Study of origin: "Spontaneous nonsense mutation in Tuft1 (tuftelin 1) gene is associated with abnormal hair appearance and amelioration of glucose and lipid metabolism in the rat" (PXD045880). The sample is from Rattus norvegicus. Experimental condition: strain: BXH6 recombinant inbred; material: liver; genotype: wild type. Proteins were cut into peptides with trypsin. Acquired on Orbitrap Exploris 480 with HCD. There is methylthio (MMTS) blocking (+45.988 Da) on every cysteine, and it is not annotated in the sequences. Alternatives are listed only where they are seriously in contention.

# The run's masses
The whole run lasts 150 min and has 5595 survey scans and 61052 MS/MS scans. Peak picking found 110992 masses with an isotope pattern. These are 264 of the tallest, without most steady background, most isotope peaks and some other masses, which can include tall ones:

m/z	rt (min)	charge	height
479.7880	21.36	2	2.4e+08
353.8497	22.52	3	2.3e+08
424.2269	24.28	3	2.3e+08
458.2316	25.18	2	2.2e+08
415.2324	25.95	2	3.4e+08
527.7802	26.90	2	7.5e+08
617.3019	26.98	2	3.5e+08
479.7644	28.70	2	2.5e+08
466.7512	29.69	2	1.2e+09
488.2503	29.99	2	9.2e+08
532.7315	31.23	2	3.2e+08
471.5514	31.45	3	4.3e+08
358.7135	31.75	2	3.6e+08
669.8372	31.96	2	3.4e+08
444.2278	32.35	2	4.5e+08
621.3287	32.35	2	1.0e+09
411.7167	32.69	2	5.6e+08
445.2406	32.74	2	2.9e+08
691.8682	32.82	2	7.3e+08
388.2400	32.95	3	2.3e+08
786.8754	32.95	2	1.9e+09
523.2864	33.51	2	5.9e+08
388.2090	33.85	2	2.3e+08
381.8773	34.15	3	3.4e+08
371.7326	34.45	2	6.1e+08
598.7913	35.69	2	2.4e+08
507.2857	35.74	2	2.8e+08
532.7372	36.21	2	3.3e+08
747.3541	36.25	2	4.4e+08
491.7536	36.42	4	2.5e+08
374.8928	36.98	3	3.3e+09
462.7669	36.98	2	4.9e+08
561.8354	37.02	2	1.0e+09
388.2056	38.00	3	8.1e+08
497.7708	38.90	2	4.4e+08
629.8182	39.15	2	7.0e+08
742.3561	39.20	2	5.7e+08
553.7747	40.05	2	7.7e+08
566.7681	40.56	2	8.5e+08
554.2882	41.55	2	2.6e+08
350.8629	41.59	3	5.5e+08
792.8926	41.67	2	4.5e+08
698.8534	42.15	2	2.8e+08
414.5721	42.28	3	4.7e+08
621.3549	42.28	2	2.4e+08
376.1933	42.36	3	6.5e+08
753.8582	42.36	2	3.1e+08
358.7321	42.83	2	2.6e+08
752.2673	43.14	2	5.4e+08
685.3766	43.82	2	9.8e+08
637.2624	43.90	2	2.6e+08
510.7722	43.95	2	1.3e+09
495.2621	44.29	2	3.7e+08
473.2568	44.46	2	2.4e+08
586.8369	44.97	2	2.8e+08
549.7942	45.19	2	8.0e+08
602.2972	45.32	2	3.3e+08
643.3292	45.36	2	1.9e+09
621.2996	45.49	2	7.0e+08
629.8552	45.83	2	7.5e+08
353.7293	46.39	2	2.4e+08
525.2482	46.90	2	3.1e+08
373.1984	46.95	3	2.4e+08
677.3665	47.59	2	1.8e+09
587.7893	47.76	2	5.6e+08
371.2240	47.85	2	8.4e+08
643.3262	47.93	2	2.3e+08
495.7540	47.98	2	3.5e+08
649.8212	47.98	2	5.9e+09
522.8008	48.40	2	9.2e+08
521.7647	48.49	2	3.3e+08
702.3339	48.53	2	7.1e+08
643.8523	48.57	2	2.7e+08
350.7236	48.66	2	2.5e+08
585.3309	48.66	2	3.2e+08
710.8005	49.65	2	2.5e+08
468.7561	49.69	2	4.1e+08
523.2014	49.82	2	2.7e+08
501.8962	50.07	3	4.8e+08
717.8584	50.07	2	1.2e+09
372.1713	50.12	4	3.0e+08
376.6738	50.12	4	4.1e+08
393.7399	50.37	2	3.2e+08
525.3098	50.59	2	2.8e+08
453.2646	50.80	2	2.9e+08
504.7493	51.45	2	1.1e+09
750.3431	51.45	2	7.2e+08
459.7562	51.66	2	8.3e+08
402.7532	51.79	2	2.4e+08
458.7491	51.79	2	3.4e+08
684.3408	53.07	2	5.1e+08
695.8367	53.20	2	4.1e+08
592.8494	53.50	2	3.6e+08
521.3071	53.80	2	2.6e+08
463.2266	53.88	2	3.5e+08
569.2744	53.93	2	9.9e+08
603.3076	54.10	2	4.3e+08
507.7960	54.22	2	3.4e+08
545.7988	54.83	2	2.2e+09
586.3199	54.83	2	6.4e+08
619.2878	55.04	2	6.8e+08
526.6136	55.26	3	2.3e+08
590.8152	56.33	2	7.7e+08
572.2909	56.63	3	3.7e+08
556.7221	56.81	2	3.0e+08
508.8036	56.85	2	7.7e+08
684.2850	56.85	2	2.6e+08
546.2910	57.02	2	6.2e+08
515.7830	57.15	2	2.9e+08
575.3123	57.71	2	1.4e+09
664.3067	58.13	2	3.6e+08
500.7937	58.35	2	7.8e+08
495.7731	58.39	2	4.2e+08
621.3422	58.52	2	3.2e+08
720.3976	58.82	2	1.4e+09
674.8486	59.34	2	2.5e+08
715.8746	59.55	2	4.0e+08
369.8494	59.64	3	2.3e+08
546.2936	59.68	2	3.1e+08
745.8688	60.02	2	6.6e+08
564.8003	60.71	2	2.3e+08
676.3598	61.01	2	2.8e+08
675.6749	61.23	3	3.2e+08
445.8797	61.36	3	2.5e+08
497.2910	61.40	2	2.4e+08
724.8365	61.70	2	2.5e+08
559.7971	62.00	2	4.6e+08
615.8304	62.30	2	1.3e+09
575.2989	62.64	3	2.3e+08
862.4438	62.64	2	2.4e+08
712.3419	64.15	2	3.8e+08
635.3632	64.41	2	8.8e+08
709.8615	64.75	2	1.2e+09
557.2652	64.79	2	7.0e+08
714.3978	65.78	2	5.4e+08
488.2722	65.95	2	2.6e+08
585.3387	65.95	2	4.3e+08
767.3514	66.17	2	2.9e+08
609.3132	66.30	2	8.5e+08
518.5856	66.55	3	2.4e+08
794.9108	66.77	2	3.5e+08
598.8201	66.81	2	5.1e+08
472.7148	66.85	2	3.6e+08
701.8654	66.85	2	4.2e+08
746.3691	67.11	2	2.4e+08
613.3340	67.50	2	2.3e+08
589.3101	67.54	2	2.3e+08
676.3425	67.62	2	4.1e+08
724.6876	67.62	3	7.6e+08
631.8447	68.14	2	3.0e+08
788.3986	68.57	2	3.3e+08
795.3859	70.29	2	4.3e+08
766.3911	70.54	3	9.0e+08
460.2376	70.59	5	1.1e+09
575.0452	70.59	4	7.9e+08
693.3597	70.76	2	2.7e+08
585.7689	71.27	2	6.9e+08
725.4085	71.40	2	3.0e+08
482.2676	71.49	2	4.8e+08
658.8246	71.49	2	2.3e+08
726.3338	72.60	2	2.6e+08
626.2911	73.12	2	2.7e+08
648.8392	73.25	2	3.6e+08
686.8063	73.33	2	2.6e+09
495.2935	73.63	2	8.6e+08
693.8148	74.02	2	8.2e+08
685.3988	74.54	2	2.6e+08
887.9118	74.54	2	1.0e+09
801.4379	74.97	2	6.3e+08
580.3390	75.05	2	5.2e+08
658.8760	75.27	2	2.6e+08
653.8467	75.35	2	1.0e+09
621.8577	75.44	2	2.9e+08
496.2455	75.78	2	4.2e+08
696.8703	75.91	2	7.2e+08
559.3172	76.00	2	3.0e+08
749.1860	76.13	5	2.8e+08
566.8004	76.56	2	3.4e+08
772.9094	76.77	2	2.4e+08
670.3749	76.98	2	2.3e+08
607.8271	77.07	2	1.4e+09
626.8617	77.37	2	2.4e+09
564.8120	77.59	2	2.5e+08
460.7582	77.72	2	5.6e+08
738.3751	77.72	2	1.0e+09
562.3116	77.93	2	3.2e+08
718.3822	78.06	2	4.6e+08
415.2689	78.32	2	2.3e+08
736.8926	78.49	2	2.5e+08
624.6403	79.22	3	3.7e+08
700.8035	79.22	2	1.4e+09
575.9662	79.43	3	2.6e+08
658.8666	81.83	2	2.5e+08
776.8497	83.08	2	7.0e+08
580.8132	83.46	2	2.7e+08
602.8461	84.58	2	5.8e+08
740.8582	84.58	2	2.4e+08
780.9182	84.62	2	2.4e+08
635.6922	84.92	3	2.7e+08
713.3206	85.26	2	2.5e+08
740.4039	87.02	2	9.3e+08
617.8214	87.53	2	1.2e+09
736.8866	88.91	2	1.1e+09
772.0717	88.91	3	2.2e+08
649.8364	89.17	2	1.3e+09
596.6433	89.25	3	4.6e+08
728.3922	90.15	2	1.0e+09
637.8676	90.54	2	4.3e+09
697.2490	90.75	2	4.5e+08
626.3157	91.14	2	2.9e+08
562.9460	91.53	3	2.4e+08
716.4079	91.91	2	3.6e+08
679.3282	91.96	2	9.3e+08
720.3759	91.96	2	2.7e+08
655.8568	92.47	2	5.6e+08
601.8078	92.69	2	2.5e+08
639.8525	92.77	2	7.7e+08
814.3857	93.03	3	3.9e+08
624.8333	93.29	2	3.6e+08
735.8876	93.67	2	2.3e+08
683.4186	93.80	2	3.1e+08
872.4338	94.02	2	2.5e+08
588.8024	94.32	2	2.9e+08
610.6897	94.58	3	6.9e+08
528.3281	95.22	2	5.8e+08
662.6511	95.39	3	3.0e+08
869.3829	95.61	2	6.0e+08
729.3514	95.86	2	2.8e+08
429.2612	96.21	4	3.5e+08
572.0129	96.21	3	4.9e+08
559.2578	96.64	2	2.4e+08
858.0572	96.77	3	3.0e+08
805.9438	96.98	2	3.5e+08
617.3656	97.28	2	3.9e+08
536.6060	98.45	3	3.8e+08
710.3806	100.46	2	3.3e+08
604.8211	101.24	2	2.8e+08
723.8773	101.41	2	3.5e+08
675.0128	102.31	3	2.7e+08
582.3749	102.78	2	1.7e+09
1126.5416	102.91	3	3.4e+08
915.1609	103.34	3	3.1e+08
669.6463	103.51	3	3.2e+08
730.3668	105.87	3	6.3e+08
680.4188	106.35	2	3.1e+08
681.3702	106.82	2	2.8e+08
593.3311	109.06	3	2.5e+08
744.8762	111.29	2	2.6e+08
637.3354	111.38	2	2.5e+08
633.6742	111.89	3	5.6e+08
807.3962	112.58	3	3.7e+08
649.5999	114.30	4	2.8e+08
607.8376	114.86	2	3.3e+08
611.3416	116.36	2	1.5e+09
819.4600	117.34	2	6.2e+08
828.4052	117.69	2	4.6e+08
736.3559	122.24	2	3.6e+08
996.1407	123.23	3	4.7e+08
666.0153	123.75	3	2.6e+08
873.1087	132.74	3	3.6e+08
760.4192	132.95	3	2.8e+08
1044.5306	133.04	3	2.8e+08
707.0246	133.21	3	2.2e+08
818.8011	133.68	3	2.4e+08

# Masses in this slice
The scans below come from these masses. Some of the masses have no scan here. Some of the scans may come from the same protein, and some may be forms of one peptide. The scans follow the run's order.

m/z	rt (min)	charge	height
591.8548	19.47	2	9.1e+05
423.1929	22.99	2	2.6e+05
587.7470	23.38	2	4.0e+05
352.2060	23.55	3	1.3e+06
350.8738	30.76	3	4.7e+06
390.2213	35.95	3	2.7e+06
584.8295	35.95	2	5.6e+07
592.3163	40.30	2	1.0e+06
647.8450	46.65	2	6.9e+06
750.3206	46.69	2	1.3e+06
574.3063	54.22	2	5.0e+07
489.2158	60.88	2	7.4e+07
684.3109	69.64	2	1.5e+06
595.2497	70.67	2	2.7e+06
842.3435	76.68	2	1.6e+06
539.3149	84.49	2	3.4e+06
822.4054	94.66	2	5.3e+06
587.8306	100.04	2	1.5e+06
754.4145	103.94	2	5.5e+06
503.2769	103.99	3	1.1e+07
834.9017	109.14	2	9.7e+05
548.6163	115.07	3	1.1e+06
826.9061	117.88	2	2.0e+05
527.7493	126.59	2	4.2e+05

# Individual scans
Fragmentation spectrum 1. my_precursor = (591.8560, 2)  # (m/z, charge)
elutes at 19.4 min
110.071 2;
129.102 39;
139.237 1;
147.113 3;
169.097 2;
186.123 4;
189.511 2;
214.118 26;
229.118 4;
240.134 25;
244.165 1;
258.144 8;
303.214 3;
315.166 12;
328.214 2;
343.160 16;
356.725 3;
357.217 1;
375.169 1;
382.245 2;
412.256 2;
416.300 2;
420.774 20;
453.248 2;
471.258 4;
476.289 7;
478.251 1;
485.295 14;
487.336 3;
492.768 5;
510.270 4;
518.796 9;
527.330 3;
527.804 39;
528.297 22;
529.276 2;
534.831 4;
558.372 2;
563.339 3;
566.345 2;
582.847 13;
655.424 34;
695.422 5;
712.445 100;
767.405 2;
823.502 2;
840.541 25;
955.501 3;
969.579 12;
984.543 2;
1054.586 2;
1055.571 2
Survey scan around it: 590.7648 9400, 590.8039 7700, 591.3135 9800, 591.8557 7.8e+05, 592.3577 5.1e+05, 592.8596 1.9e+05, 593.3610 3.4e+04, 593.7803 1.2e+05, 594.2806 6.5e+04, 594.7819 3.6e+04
Fragment matches: {"147.11": "y1", "303.21": "y2", "416.30": "y3", "487.34": "y4", "558.37": "y5", "655.42": "y6", "328.21": "y6++", "712.45": "y7", "356.73": "y7++", "840.54": "y8", "420.77": "y8++", "969.58": "y9", "485.30": "y9++", "534.83": "y10++", "563.34": "y11++", "214.12": "b3", "343.16": "b4", "471.26": "b5", "767.41": "b9", "518.80": "b11++", "129.10": "y1-H2O", "695.42": "y7-NH3", "412.26": "y8-NH3++", "476.29": "y9-H2O++", "453.25": "b5-H2O", "510.27": "b6-H2O", "186.12": "a3", "315.17": "a4", "582.85": "prec-H2O++", "169.10": "internal-PA", "229.12": "internal-VE", "240.13": "internal-PAA", "258.14": "internal-EK"}
Potential peptides:
#1 GGVEKGPAALRK	99%
Protein: Arginase-1 (Arg1, P07824)

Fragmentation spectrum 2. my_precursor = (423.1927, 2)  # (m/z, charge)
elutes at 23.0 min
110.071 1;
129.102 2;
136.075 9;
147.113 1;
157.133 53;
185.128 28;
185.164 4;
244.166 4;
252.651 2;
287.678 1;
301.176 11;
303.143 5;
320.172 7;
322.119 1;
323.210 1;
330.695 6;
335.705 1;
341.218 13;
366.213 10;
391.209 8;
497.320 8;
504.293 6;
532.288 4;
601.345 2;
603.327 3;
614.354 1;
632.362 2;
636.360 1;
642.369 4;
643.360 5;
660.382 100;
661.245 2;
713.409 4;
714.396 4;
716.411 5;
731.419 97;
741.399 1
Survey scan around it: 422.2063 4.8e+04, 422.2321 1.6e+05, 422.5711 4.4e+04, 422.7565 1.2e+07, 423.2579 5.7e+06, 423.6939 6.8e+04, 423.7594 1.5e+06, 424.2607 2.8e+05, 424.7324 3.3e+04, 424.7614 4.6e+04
Fragment matches: nothing assigned
Potential peptides: unidentified
Part of the spectrum fits: LAYRPPK, charge 2, m/z 422.76; its peaks: y1 147.11, b2 185.13, y2 244.17, y3 341.22, y4 497.32, b4 504.29, b5 601.35, y5 660.38, y6 731.42

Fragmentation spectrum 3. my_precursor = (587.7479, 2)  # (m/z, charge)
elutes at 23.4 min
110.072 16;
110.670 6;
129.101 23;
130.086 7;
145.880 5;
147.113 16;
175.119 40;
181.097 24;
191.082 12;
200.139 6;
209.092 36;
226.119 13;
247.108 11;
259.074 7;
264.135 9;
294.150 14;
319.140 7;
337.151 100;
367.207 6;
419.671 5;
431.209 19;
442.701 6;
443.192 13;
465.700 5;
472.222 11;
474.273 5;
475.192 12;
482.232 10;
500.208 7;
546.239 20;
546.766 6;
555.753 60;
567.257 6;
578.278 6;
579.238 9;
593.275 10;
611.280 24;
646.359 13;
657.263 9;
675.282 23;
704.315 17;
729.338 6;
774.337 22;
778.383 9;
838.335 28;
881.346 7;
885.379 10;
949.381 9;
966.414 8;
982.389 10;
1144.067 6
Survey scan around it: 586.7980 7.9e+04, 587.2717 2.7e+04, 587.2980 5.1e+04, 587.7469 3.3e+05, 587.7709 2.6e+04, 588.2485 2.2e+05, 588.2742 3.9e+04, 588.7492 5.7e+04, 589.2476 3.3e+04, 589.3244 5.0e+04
Fragment matches: {"147.11": "y1", "294.15": "y2", "431.21": "y3", "546.24": "y4", "675.28": "y5", "838.34": "y6", "419.67": "y6++", "966.41": "y7", "209.09": "b2", "337.15": "b3", "500.21": "b4", "881.35": "b7", "129.10": "y1-H2O", "130.09": "y1-NH3", "611.28": "y5-CH4SO", "657.26": "y5-H2O", "949.38": "y7-NH3", "475.19": "y7-NH3++", "191.08": "b2-H2O", "319.14": "b3-H2O", "181.10": "a2", "472.22": "a4", "579.24": "prec-NH3++", "226.12": "internal-PQ", "110.07": "imm(H)"}
Potential peptides:
#1 [-17.0265]-QPQYEDHM[+15.9949]K	99%
Protein: Cytochrome P450 2A1 (Cyp2a1, P11711) (or a close relative)

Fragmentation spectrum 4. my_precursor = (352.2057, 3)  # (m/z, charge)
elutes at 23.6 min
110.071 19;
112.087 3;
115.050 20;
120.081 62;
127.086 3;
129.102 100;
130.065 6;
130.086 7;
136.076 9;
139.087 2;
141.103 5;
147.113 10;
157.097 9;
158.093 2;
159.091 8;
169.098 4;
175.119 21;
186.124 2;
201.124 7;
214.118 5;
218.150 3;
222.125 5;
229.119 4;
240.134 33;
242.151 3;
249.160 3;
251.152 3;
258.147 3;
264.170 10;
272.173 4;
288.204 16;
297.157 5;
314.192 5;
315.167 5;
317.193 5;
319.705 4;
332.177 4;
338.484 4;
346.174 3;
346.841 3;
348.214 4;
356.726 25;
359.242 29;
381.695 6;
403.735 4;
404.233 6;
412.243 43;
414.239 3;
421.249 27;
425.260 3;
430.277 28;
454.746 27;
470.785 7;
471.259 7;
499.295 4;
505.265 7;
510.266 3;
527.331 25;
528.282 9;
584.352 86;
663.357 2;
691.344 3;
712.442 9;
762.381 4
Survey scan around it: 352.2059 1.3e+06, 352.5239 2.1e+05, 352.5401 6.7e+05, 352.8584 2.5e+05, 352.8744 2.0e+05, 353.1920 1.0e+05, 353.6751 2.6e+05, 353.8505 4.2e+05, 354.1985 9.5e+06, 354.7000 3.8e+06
Relative to scan 1, this peptide measures about 128.10 Da lighter. The peaks in common include scan 1's b3 and b5. Shifted by that mass, divided by the ion's charge: scan 1's y3 to 288.20 (y2 here), y4 to 359.24 (y3 here), y5 to 430.28 (y4 here), y6 to 527.33 (y5 here), y6++ to 264.17 (y5++ here).
Fragment matches: {"175.12": "y1", "288.20": "y2", "359.24": "y3", "430.28": "y4", "527.33": "y5", "264.17": "y5++", "584.35": "y6", "712.44": "y7", "356.73": "y7++", "421.25": "y8++", "470.79": "y9++", "314.19": "y9+++", "499.30": "y10++", "115.05": "b2", "214.12": "b3", "471.26": "b5", "528.28": "b6", "158.09": "y1-NH3", "348.21": "y7-NH3++", "412.24": "y8-H2O++", "510.27": "b6-H2O", "186.12": "a3", "129.10": "internal-GV-CO", "141.10": "internal-PA-CO", "157.10": "internal-GV", "169.10": "internal-PA", "201.12": "internal-VE-CO", "229.12": "internal-VE", "240.13": "internal-PAA", "258.15": "internal-EK", "297.16": "internal-GPAA", "315.17": "internal-EKG", "112.09": "imm(R-NH3)"}
Potential peptides:
#1 GGVEKGPAALR	99%
Protein: Arginase-1 (Arg1, P07824)

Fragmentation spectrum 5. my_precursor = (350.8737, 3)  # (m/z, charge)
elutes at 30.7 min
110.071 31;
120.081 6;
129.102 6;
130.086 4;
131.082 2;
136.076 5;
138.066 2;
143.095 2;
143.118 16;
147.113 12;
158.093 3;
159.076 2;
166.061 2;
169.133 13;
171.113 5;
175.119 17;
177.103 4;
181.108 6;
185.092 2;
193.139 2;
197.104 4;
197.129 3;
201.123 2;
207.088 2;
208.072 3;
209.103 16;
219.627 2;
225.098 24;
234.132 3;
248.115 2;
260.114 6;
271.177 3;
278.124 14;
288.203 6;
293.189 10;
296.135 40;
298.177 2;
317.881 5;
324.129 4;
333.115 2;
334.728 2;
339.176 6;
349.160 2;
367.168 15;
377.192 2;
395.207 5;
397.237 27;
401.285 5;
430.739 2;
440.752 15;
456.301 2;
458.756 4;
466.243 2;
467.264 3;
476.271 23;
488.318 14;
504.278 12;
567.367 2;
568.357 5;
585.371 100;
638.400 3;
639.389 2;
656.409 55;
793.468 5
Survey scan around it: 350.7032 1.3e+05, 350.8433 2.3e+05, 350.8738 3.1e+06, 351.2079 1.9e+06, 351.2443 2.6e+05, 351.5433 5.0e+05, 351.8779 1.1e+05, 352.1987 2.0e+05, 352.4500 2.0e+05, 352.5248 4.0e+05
Fragment matches: {"175.12": "y1", "288.20": "y2", "401.29": "y3", "488.32": "y4", "585.37": "y5", "293.19": "y5++", "656.41": "y6", "793.47": "y7", "397.24": "y7++", "440.75": "y8++", "476.27": "y9++", "171.11": "b2", "395.21": "b4", "466.24": "b5", "158.09": "y1-NH3", "271.18": "y2-NH3", "567.37": "y5-H2O", "638.40": "y6-H2O", "639.39": "y6-NH3", "467.26": "y9-H2O++", "377.19": "b4-H2O", "143.12": "a2", "131.08": "internal-AS-CO", "159.08": "internal-AS", "181.11": "internal-HA-CO", "185.09": "internal-PS", "197.10": "internal-SH-CO", "201.12": "internal-SL", "207.09": "internal-SH-H2O", "209.10": "internal-HA", "225.10": "internal-SH", "278.12": "internal-ASH-H2O", "296.14": "internal-ASH", "298.18": "internal-PSL", "110.07": "imm(H)"}
Potential peptides:
#1 VASHAPSLLR	99%
Protein: BH3-interacting domain death agonist (Bid, Q9JLT6)

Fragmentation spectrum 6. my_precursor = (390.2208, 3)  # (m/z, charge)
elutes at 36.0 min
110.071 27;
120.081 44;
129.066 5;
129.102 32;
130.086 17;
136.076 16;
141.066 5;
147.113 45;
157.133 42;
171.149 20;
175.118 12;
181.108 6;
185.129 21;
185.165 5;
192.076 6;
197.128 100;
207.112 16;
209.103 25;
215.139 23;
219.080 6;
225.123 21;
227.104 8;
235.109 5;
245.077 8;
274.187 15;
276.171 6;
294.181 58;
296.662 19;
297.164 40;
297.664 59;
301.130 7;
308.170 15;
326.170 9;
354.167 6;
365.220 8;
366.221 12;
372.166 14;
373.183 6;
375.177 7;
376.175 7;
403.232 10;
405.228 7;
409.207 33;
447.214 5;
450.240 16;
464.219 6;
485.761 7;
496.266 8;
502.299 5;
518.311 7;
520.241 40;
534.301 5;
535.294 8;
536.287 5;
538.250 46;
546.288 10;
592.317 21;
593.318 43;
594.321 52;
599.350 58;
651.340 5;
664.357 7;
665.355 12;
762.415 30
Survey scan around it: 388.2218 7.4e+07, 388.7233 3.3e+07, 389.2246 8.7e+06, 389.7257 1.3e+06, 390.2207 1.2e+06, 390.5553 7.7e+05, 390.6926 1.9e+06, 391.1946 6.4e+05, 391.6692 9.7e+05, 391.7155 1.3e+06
Fragment matches: {"175.12": "y1", "274.19": "y2", "403.23": "y3", "502.30": "y4", "599.35": "y5", "762.42": "y6", "450.24": "y7++", "485.76": "y8++", "535.29": "y9++", "171.15": "a2", "110.07": "imm(H)", "136.08": "imm(Y)"}
Potential peptides:
#1 VVAHYPVEVR	99%
Protein: L-gulonolactone oxidase (Gulo, P10867)

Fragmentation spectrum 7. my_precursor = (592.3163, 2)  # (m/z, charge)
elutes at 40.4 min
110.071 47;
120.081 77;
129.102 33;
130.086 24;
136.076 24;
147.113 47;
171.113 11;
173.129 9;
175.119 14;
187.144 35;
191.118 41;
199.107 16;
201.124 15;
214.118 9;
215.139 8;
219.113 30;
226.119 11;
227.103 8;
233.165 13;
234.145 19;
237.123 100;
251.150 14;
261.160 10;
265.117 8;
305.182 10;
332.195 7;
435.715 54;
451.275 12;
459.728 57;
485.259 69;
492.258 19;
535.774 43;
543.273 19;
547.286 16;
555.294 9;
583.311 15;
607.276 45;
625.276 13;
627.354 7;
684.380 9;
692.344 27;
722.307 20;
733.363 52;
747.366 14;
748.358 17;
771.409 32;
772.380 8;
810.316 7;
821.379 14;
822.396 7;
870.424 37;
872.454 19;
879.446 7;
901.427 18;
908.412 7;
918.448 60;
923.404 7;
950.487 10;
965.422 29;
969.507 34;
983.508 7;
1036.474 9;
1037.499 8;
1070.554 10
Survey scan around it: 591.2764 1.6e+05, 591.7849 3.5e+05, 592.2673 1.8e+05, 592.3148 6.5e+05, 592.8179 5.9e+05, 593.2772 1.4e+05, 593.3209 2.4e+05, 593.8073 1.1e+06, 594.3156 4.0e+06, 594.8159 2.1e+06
Fragment matches: {"147.11": "y1", "234.15": "y2", "305.18": "y3", "547.29": "y5", "733.36": "y6", "870.42": "y7", "435.72": "y7++", "983.51": "y8", "492.26": "y8++", "535.77": "y9++", "201.12": "b2", "879.45": "b7", "950.49": "b8", "129.10": "y1-H2O", "130.09": "y1-NH3", "173.13": "a2", "583.31": "prec-H2O++", "110.07": "imm(H)"}
Potential peptides:
#1 ISLHWNQASK	99%
Protein: Zinc-alpha-2-glycoprotein (Azgp1, Q63678)
Probably co-isolated: TLPTSGPQNLR, charge 2, m/z 592.33; its peaks: y1 175.12, b2 215.14, y5 627.35, y6 684.38, y7 771.41, y8 872.45, y9 969.51

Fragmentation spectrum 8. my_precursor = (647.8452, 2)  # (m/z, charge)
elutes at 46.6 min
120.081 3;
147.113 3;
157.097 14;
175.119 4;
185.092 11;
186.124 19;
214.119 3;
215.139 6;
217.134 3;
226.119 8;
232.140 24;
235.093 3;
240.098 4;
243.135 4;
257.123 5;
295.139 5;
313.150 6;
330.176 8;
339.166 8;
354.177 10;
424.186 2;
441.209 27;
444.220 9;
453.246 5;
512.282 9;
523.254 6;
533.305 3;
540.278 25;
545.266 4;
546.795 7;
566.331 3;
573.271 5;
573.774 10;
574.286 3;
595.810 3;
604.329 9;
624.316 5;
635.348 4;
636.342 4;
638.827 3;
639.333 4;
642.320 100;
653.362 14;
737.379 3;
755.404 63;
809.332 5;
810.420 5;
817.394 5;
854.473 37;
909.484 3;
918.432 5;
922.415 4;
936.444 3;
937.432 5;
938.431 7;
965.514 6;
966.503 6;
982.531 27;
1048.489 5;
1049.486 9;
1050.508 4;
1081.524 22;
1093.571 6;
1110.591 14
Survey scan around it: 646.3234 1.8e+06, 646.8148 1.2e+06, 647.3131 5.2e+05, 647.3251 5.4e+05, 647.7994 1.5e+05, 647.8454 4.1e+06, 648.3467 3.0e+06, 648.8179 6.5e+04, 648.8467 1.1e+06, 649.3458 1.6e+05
Fragment matches: {"175.12": "y1", "232.14": "y2", "444.22": "y4", "545.27": "y5", "642.32": "y6", "755.40": "y7", "854.47": "y8", "982.53": "y9", "1110.59": "y10", "604.33": "y11++", "185.09": "b2", "313.15": "b3", "441.21": "b4", "540.28": "b5", "653.36": "b6", "965.51": "y9-NH3", "1093.57": "y10-NH3", "546.80": "y10-H2O++", "595.81": "y11-NH3++", "295.14": "b3-H2O", "424.19": "b4-NH3", "523.25": "b5-NH3", "635.35": "b6-H2O", "157.10": "a2", "512.28": "a5", "639.33": "prec-NH3++", "226.12": "internal-PQ", "257.12": "internal-QQ", "354.18": "internal-PQQ", "453.25": "internal-PQQV", "566.33": "internal-PQQVL"}
Potential peptides:
#1 SPQQVLPTPDGR	99%
Protein: NADPH:adrenodoxin oxidoreductase, mitochondrial (Fdxr, P56522)

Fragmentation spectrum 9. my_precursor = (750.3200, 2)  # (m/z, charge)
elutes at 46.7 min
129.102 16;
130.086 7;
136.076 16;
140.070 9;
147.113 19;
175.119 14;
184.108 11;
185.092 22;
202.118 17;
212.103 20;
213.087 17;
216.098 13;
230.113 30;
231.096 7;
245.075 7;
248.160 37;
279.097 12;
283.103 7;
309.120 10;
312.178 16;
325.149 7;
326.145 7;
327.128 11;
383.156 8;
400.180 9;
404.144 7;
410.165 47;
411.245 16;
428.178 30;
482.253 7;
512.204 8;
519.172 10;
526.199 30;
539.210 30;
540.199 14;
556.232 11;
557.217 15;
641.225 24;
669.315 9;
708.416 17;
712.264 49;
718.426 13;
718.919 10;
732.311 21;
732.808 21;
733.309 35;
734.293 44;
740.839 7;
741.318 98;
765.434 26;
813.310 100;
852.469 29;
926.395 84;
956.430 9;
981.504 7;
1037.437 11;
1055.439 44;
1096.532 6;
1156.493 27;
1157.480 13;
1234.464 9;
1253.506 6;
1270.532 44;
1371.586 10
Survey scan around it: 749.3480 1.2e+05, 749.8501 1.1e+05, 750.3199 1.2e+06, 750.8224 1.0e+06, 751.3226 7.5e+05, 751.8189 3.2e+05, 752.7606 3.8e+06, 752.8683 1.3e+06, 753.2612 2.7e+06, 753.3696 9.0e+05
Fragment matches: {"147.11": "y1", "248.16": "y2", "526.20": "y4", "641.23": "y5", "712.26": "y6", "813.31": "y7", "926.40": "y8", "1055.44": "y9", "1156.49": "y10", "1270.53": "y11", "1371.59": "y12", "230.11": "b2", "129.10": "y1-H2O", "130.09": "y1-NH3", "1253.51": "y11-NH3", "212.10": "b2-H2O", "213.09": "b2-NH3", "326.15": "b3-H2O", "327.13": "b3-NH3", "428.18": "b4-NH3", "556.23": "b5-H2O", "557.22": "b5-NH3", "669.32": "b6-H2O", "956.43": "b9-H2O", "1234.46": "b11-H2O", "202.12": "a2", "741.32": "prec-H2O++", "216.10": "internal-TN", "231.10": "internal-TE"}
Potential peptides:
#1 QTNTELTADCETK	99%
Protein: T-kininogen 2 (P08932)

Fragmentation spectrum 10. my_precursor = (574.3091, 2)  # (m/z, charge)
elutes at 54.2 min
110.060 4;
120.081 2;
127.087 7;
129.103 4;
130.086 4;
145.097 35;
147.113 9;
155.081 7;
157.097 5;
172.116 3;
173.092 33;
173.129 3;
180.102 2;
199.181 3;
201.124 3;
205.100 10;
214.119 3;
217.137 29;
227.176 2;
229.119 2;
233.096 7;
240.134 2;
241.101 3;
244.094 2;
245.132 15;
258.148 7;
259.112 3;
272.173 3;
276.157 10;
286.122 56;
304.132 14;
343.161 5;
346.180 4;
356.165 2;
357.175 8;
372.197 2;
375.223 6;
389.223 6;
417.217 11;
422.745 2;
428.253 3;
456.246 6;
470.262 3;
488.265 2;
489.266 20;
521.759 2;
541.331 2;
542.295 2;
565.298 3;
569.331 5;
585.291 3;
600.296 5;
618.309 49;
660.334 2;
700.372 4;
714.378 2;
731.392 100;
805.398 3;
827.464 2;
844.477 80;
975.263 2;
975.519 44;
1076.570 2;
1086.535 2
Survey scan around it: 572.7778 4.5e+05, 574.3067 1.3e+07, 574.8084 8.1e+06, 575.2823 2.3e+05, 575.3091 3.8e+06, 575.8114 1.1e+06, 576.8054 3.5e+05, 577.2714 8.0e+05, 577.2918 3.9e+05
Fragment matches: {"147.11": "y1", "276.16": "y2", "375.22": "y3", "489.27": "y4", "618.31": "y5", "731.39": "y6", "844.48": "y7", "422.75": "y7++", "975.52": "y8", "488.27": "y8++", "1076.57": "y9", "173.09": "b2", "304.13": "b3", "417.22": "b4", "129.10": "y1-H2O", "130.09": "y1-NH3", "600.30": "y5-H2O", "155.08": "b2-H2O", "286.12": "b3-H2O", "145.10": "a2", "389.22": "a4", "565.30": "prec-H2O++", "199.18": "internal-LI-CO", "201.12": "internal-VE-CO", "205.10": "internal-TM-CO", "214.12": "internal-NV", "217.14": "internal-ML-CO", "227.18": "internal-LI", "229.12": "internal-VE", "233.10": "internal-TM", "244.09": "internal-EN", "245.13": "internal-ML", "343.16": "internal-ENV", "346.18": "internal-TML", "357.18": "internal-IEN", "456.25": "internal-IENV", "470.26": "internal-LIEN"}
Potential peptides:
#1 ATMLIENVEK	99%
Protein: Long-chain-fatty-acid--CoA ligase 5 (Acsl5, O88813)

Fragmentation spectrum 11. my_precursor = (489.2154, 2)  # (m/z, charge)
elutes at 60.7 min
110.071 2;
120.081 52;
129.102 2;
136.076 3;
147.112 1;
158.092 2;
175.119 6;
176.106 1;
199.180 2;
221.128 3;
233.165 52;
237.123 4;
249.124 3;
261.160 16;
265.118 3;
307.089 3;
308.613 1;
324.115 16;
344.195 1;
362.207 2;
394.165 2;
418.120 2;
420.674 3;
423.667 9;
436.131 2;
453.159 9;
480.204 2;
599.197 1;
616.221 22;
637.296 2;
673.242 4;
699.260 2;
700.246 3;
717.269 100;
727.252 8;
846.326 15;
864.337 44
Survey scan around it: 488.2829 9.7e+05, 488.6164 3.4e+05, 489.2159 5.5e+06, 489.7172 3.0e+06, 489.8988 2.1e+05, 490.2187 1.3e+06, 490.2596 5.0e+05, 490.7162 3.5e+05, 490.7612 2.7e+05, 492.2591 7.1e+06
Fragment matches: {"175.12": "y1", "324.12": "y2", "453.16": "y3", "616.22": "y4", "308.61": "y4++", "717.27": "y5", "864.34": "y6", "261.16": "b2", "362.21": "b3", "158.09": "y1-NH3", "307.09": "y2-NH3", "436.13": "y3-NH3", "599.20": "y4-NH3", "699.26": "y5-H2O", "700.25": "y5-NH3", "846.33": "y6-H2O", "423.67": "y6-H2O++", "344.20": "b3-H2O", "233.17": "a2", "480.20": "prec-H2O++", "221.13": "internal-FT-CO", "237.12": "internal-TY-CO", "249.12": "internal-FT", "265.12": "internal-TY", "120.08": "imm(F)", "136.08": "imm(Y)"}
Potential peptides:
#1 IFTYECR	99%
Protein: L-gulonolactone oxidase (Gulo, P10867)

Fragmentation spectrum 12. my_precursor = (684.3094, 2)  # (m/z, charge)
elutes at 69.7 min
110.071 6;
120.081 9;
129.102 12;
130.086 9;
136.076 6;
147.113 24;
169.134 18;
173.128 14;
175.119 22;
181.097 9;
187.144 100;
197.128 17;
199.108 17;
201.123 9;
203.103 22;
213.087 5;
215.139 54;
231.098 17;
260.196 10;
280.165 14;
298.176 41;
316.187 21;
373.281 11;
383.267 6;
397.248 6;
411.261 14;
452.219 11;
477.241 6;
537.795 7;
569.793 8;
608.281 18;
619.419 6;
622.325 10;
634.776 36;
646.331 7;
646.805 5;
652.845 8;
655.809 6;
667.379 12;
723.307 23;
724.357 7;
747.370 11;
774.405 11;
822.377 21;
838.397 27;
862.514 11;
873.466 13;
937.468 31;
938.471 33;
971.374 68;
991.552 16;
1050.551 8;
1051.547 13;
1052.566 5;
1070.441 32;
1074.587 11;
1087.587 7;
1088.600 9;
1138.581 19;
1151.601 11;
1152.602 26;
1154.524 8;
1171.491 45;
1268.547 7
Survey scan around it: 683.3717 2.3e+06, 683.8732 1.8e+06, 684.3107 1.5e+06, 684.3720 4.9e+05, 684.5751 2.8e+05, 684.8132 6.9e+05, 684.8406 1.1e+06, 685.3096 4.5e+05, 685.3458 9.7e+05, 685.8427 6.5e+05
Fragment matches: {"175.12": "y1", "477.24": "y4", "608.28": "y5", "723.31": "y6", "822.38": "y7", "971.37": "y8", "1070.44": "y9", "1171.49": "y10", "1268.55": "y11", "634.78": "y11++", "197.13": "b2", "298.18": "b3", "397.25": "b4", "280.17": "b3-H2O", "169.13": "a2"}
Potential peptides:
#1 VPTVCVDMSTNR	99%
Protein: Serine/threonine-protein kinase A-Raf (Araf, P14056)
Probably co-isolated: TLTIVDTGIGM[+15.9949]TK, charge 2, m/z 683.37; its peaks: y1 147.11, b2 215.14, b3 316.19, y4 452.22, y6 622.33, y8 838.40, y9 937.47, y10 1050.55, y11 1151.60

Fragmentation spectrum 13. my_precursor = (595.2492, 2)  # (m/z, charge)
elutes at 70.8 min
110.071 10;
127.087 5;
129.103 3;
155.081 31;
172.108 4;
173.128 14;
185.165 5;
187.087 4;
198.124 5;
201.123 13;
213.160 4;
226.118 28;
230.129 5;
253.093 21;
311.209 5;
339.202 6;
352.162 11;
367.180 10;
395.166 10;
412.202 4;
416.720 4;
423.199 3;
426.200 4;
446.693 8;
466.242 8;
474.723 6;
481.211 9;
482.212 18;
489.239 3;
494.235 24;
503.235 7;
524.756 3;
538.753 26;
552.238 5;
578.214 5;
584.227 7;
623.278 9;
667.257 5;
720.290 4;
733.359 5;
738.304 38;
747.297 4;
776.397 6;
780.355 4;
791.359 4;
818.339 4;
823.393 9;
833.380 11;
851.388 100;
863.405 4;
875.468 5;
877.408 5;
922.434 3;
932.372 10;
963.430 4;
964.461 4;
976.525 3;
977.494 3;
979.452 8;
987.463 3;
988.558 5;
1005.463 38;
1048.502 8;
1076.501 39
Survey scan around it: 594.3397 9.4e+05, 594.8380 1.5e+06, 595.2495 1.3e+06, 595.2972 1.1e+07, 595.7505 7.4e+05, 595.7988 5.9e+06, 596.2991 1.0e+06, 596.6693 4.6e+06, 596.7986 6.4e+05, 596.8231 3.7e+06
Fragment matches: {"584.23": "y4", "747.30": "y5", "818.34": "y6", "932.37": "y7", "230.13": "a2"}
Potential peptides:
#1 AWNAYPYCR	90%
Protein: Phosphatidylinositol transfer protein beta isoform (Pitpnb, P53812) (or a close relative)

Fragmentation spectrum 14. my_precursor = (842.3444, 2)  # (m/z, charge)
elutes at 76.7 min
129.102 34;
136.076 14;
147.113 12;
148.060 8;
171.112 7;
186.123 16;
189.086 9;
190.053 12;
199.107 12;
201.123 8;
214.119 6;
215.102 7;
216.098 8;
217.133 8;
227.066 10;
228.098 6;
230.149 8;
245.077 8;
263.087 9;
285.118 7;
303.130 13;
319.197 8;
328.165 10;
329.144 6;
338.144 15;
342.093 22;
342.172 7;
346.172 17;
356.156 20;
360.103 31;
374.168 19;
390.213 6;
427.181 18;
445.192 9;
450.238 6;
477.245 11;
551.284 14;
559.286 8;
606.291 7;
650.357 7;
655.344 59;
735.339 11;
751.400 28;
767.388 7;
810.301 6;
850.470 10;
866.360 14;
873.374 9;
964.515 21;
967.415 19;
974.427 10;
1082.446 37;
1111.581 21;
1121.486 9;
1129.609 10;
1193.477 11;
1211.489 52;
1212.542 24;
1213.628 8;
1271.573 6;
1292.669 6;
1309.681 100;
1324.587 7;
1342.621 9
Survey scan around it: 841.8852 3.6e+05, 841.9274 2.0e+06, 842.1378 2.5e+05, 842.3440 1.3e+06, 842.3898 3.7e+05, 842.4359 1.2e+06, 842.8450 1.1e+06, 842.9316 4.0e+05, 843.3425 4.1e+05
Fragment matches: {"147.11": "y1", "390.21": "y3", "477.25": "y4", "606.29": "y5", "967.42": "y8", "1082.45": "y9", "1211.49": "y10", "245.08": "b2", "360.10": "b3", "129.10": "y1-H2O", "1193.48": "y10-H2O", "227.07": "b2-H2O", "342.09": "b3-H2O"}
Potential peptides:
#1 EDDIEDTMEESGWK	99%
Protein: Transmembrane 9 superfamily member 4 (Tm9sf4, Q4KLL4)
Probably co-isolated: STGGAPTFNVTVTMTAK, charge 2, m/z 841.93; its peaks: b2 189.09, b4 303.13, y3 319.20, b5 374.17, y4 450.24, y5 551.28, y6 650.36, y7 751.40, y8 850.47, y9 964.52, y10 1111.58, y12 1309.68

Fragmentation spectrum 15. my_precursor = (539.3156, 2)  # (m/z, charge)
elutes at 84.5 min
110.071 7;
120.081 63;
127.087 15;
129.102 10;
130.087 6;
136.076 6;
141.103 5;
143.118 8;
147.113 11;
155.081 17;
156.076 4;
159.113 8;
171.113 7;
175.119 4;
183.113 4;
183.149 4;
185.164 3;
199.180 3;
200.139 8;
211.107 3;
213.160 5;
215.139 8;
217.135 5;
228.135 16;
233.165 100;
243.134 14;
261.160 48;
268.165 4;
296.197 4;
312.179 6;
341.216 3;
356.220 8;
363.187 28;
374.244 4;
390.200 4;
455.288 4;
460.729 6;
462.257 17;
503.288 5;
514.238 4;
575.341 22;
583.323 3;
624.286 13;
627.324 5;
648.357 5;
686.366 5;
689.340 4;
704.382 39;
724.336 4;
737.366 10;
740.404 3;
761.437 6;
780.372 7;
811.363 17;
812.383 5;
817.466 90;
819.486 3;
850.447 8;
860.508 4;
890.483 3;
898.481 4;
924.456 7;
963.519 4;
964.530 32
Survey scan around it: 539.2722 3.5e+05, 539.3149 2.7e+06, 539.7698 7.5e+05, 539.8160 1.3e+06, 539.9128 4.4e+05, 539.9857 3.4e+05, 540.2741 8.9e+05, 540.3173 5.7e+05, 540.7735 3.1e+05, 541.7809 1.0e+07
Fragment matches: {"147.11": "y1", "363.19": "y3", "462.26": "y4", "575.34": "y5", "704.38": "y6", "817.47": "y7", "964.53": "y8", "261.16": "b2", "374.24": "b3", "503.29": "b4", "129.10": "y1-H2O", "130.09": "y1-NH3", "686.37": "y6-H2O", "233.17": "a2", "185.16": "internal-IV-CO", "213.16": "internal-IV", "215.14": "internal-LE-CO", "243.13": "internal-LE", "356.22": "internal-LEI", "390.20": "internal-FLE", "455.29": "internal-LEIV", "120.08": "imm(F)"}
Potential peptides:
#1 LFLEIVSEK	99%
Protein: Monoacylglycerol lipase ABHD6 (Abhd6, Q5XI64)

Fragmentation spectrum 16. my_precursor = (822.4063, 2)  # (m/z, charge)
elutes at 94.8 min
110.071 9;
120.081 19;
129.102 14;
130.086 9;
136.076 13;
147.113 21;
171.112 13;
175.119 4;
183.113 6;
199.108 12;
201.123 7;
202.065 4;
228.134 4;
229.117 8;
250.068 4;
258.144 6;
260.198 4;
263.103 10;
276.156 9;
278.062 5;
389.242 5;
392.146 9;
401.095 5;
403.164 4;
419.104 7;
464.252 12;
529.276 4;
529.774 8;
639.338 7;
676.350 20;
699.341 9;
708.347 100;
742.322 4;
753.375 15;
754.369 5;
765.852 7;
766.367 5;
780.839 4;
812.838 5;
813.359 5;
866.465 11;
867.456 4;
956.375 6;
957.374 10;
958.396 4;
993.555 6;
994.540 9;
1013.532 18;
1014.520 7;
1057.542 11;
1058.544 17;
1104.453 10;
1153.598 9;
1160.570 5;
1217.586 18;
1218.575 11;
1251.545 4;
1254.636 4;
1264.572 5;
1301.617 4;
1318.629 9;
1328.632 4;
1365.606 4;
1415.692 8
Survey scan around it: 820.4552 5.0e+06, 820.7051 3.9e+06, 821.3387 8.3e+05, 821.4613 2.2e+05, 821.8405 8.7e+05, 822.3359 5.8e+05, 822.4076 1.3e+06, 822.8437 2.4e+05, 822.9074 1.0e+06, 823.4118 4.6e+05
Fragment matches: {"147.11": "y1", "276.16": "y2", "389.24": "y3", "639.34": "y5", "753.38": "y6", "866.47": "y7", "1013.53": "y8", "1160.57": "y9", "1217.59": "y10", "1318.63": "y11", "1415.69": "y12", "708.35": "y12++", "765.85": "y13++", "229.12": "b2", "129.10": "y1-H2O", "130.09": "y1-NH3", "258.14": "y2-H2O", "1153.60": "y10-CH4SO", "1254.64": "y11-CH4SO", "1301.62": "y11-NH3", "676.35": "y12-CH4SO++", "699.34": "y12-H2O++", "201.12": "a2", "171.11": "internal-PT-CO", "199.11": "internal-PT", "228.13": "internal-LN", "403.16": "internal-PTGM[+15.9949]", "120.08": "imm(F)", "136.08": "imm(Y)"}
Potential peptides:
#1 LDPTGM[+15.9949]FLNSYLEK	99%
Protein: L-gulonolactone oxidase (Gulo, P10867)

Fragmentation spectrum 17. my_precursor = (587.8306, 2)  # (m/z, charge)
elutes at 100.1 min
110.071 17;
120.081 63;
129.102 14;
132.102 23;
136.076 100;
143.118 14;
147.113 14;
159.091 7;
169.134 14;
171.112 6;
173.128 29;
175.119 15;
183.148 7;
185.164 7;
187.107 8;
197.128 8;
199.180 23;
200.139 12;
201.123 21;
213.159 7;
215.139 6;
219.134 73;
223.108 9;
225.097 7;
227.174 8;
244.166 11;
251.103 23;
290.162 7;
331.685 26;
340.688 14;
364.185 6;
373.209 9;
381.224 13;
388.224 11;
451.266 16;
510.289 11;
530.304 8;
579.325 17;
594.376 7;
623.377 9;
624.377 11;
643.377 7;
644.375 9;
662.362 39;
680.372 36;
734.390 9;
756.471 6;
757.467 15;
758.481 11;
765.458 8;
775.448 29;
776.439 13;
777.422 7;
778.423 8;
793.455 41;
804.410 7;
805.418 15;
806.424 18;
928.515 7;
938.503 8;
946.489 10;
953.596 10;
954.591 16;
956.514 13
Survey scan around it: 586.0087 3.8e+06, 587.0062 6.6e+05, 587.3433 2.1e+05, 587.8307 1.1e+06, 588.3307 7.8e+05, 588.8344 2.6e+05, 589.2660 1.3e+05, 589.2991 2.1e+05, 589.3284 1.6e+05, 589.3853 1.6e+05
Fragment matches: {"132.10": "y1", "219.13": "y2", "225.10": "b2", "451.27": "b4", "579.33": "b5", "290.16": "b5++", "680.37": "b6", "340.69": "b6++", "793.46": "b7", "956.51": "b8", "201.12": "y2-H2O", "364.19": "y3-H2O", "662.36": "b6-H2O", "331.69": "b6-H2O++", "775.45": "b7-H2O", "388.22": "b7-H2O++", "938.50": "b8-H2O", "765.46": "a7", "197.13": "internal-TL-H2O", "199.18": "internal-LL-CO", "215.14": "internal-TL", "223.11": "internal-YS-CO", "227.17": "internal-LL", "251.10": "internal-YS", "110.07": "imm(H)", "136.08": "imm(Y)"}
Potential peptides:
#1 HSLLQTLYSI	99%
Protein: Ran GTPase-activating protein 1 (Rangap1, A0A0G2K5R3)

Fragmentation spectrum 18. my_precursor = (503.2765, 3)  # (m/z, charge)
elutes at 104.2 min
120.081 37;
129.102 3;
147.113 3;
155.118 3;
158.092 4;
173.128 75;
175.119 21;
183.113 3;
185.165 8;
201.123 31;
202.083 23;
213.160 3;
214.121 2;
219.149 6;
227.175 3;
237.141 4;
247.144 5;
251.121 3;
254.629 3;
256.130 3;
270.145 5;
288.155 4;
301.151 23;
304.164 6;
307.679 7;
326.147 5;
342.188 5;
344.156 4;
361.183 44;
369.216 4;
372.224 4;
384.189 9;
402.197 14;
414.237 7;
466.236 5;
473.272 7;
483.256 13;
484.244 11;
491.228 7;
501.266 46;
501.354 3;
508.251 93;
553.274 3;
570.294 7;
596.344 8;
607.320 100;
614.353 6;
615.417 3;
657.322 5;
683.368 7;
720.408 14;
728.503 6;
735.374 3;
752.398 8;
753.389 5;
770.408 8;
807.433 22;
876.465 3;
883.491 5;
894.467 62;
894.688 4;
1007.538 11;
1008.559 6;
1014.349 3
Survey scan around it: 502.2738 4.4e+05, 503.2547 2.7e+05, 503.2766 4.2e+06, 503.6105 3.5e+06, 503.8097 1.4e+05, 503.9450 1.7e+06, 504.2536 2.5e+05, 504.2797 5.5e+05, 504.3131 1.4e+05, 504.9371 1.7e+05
Fragment matches: {"175.12": "y1", "304.16": "y2", "361.18": "y3", "508.25": "y4", "254.63": "y4++", "607.32": "y5", "720.41": "y6", "807.43": "y7", "894.47": "y8", "201.12": "b2", "288.16": "b3", "402.20": "b4", "501.27": "b5", "614.35": "b6", "158.09": "y1-NH3", "344.16": "y3-NH3", "491.23": "y4-NH3", "876.47": "y8-H2O", "183.11": "b2-H2O", "270.15": "b3-H2O", "384.19": "b4-H2O", "483.26": "b5-H2O", "484.24": "b5-NH3", "596.34": "b6-H2O", "683.37": "b7-H2O", "770.41": "b8-H2O", "883.49": "b9-H2O", "173.13": "a2", "473.27": "a5", "185.17": "internal-VI-CO", "202.08": "internal-SN", "213.16": "internal-VI", "219.15": "internal-VF-CO", "247.14": "internal-VF", "301.15": "internal-VSN", "414.24": "internal-SNVI", "120.08": "imm(F)"}
Potential peptides:
#1 TVSNVISSIVFGER	99%
Protein: Cytochrome P450 2A1 (Cyp2a1, P11711)

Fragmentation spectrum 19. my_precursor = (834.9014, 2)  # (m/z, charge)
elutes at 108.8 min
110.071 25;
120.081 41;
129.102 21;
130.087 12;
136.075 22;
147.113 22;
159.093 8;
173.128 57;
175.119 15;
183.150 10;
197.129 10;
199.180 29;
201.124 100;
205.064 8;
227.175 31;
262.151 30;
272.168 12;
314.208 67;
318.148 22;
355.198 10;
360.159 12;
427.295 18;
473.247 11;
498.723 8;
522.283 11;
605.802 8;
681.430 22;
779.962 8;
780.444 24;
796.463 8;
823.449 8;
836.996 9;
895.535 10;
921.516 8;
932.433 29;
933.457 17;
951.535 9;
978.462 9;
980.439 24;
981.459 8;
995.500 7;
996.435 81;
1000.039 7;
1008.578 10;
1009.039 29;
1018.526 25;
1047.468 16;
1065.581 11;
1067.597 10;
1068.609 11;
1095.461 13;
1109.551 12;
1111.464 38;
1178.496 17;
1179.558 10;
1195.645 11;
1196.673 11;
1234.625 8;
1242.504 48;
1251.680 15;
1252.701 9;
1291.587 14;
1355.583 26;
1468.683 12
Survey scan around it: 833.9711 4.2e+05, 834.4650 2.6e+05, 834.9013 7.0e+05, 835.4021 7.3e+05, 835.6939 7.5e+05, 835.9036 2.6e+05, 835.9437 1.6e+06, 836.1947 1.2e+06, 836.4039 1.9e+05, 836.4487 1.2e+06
Fragment matches: {"147.11": "y1", "996.44": "y8", "498.72": "y8++", "1111.46": "y9", "1242.50": "y10", "1355.58": "y11", "1468.68": "y12", "201.12": "b2", "314.21": "b3", "427.30": "b4", "129.10": "y1-H2O", "130.09": "y1-NH3", "932.43": "y8-CH4SO", "1047.47": "y9-CH4SO", "1291.59": "y11-CH4SO", "173.13": "a2", "199.18": "internal-IL-CO", "227.18": "internal-IL", "360.16": "internal-LMD", "473.25": "internal-ILMD", "120.08": "imm(F)"}
Potential peptides:
#1 TVILMDPFDDDLM[+15.9949]K	90%
Protein: Long-chain-fatty-acid--CoA ligase 5 (Acsl5, O88813)

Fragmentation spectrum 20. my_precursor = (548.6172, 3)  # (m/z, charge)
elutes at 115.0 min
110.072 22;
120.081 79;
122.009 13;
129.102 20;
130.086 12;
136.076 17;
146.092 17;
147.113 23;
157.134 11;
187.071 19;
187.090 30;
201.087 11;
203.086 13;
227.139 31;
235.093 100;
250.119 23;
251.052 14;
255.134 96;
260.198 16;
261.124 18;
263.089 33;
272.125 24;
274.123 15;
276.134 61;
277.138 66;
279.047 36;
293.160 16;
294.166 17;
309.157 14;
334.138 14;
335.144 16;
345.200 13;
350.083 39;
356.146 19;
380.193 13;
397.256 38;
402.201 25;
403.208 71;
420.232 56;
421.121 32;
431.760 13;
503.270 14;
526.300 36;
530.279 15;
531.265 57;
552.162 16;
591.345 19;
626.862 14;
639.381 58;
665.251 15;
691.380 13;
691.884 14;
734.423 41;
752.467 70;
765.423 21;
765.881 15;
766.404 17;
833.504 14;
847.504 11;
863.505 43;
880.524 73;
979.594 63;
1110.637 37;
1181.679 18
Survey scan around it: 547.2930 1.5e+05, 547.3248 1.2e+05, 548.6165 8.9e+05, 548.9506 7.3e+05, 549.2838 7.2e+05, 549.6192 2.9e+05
Fragment matches: {"147.11": "y1", "260.20": "y2", "397.26": "y3", "526.30": "y4", "639.38": "y5", "752.47": "y6", "880.52": "y7", "979.59": "y8", "1110.64": "y9", "1181.68": "y10", "591.35": "y10++", "626.86": "y11++", "691.38": "y12++", "765.88": "y13++", "263.09": "b2", "665.25": "b6", "129.10": "y1-H2O", "130.09": "y1-NH3", "863.51": "y7-NH3", "431.76": "y7-H2O++", "235.09": "a2", "272.13": "internal-EAA", "274.12": "internal-AAM", "350.08": "internal-CEA", "380.19": "internal-LEH", "421.12": "internal-CEAA", "110.07": "imm(H)", "691.88": "y12++ isotope"}
Potential peptides:
#1 LCEAAMVQILEHLK	99%
Protein: VPS35 endosomal protein-sorting factor-like (Vps35l, Q5XI83)

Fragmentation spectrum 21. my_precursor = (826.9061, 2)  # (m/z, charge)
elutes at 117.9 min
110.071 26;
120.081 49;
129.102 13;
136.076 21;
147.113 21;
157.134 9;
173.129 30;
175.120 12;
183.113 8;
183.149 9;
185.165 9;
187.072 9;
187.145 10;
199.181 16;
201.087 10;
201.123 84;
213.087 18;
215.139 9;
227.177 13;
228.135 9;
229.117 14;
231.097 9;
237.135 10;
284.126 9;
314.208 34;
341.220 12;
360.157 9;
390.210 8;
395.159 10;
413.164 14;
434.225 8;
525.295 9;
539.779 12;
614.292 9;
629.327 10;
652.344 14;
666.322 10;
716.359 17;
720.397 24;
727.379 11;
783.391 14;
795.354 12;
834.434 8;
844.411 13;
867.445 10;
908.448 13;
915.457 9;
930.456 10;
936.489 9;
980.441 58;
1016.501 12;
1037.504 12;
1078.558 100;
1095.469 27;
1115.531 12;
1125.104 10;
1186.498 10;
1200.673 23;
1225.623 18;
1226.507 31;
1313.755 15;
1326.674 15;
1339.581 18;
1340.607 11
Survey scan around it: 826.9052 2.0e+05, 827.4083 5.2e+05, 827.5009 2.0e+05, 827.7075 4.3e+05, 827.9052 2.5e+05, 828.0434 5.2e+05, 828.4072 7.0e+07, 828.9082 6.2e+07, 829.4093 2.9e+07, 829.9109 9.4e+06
Against scan 19, the neutral mass is about 15.99 Da lighter. The peaks in common include that scan's b2, b3 and y1. Moved by the same mass: that scan's y8 to 980.44, y9 to 1095.47, y10 to 1226.51, y11 to 1339.58.
Fragment matches: {"147.11": "y1", "980.44": "y8", "1095.47": "y9", "1226.51": "y10", "1339.58": "y11", "201.12": "b2", "314.21": "b3", "129.10": "y1-H2O", "183.11": "b2-H2O", "173.13": "a2", "360.16": "internal-LMD", "120.08": "imm(F)"}
Potential peptides:
#1 TVILMDPFDDDLMK	90%
Protein: Long-chain-fatty-acid--CoA ligase 5 (Acsl5, O88813)

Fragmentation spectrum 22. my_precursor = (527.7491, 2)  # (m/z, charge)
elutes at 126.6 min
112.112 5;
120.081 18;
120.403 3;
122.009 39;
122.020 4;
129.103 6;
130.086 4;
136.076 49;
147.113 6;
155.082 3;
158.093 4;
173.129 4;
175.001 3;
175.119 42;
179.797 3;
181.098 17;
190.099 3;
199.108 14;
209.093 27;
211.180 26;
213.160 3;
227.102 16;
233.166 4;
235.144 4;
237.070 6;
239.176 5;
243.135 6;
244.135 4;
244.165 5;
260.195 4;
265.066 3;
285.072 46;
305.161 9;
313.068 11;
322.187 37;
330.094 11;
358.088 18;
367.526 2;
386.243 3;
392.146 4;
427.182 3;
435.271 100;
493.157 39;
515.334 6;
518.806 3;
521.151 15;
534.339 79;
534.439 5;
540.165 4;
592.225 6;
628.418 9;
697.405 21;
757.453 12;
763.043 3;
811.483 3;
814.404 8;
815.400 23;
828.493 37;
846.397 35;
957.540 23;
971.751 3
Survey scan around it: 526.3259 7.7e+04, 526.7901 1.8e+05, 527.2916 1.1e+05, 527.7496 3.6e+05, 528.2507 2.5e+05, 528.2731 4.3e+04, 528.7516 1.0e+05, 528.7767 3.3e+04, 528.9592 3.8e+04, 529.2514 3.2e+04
Fragment matches: {"175.12": "y1", "322.19": "y2", "435.27": "y3", "534.34": "y4", "697.41": "y5", "846.40": "y6", "209.09": "b2", "358.09": "b3", "521.15": "b4", "158.09": "y1-NH3", "305.16": "y2-NH3", "181.10": "a2", "330.09": "a3", "493.16": "a4", "213.16": "internal-VL", "285.07": "internal-CY-CO", "313.07": "internal-CY", "120.08": "imm(F)", "136.08": "imm(Y)"}
Potential peptides:
#1 [-17.0265]-QPCYVLFR	99%
Protein: Twinfilin-1 (Twf1, Q5RJR2)

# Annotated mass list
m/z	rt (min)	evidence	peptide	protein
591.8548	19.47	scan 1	GGVEKGPAALRK	Arg1
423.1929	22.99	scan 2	no label	-
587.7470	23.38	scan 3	[-17.0265]-QPQYEDHM[+15.9949]K	Cyp2a1 (or a close relative)
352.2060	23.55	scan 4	GGVEKGPAALR	Arg1
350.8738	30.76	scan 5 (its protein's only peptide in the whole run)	VASHAPSLLR	Bid (rests on one peptide)
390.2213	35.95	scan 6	VVAHYPVEVR	Gulo
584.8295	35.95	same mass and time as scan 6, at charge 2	VVAHYPVEVR	Gulo
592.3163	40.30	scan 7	ISLHWNQASK	Azgp1
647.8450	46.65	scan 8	SPQQVLPTPDGR	Fdxr
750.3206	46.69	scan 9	QTNTELTADCETK	T-kininogen 2 (P08932)
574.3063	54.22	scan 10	ATMLIENVEK	Acsl5
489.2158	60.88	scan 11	IFTYECR	Gulo
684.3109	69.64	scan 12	VPTVCVDMSTNR	Araf
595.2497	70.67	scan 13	AWNAYPYCR	Pitpnb (or a close relative)
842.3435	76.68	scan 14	EDDIEDTMEESGWK	Tm9sf4
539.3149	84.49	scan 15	LFLEIVSEK	Abhd6
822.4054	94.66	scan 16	LDPTGM[+15.9949]FLNSYLEK	Gulo
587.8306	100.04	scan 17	HSLLQTLYSI	Rangap1
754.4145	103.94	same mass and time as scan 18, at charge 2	TVSNVISSIVFGER	Cyp2a1
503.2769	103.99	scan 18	TVSNVISSIVFGER	Cyp2a1
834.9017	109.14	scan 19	TVILMDPFDDDLM[+15.9949]K	Acsl5
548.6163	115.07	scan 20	LCEAAMVQILEHLK	Vps35l
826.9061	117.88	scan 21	TVILMDPFDDDLMK	Acsl5
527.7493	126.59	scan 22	[-17.0265]-QPCYVLFR	Twf1

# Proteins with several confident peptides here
- Scans 1 and 4: 2 peptides of Arginase-1 (Arg1, P07824). These scans cover residues 22-33 of its 323 residues.
- Scans 3 and 18: 2 peptides of Cytochrome P450 2A1 (Cyp2a1, P11711). These scans cover residues 176-189 and 338-346 of its 492 residues. 1 of the peptides could also come from a close relative.
- Scans 6, 11 and 16: 3 peptides of L-gulonolactone oxidase (Gulo, P10867). These scans cover residues 295-301, 333-342 and 424-437 of its 440 residues.
- Scans 10, 19 and 21: 2 peptides of Long-chain-fatty-acid--CoA ligase 5 (Acsl5, O88813). These scans cover residues 191-200 and 208-221 of its 683 residues.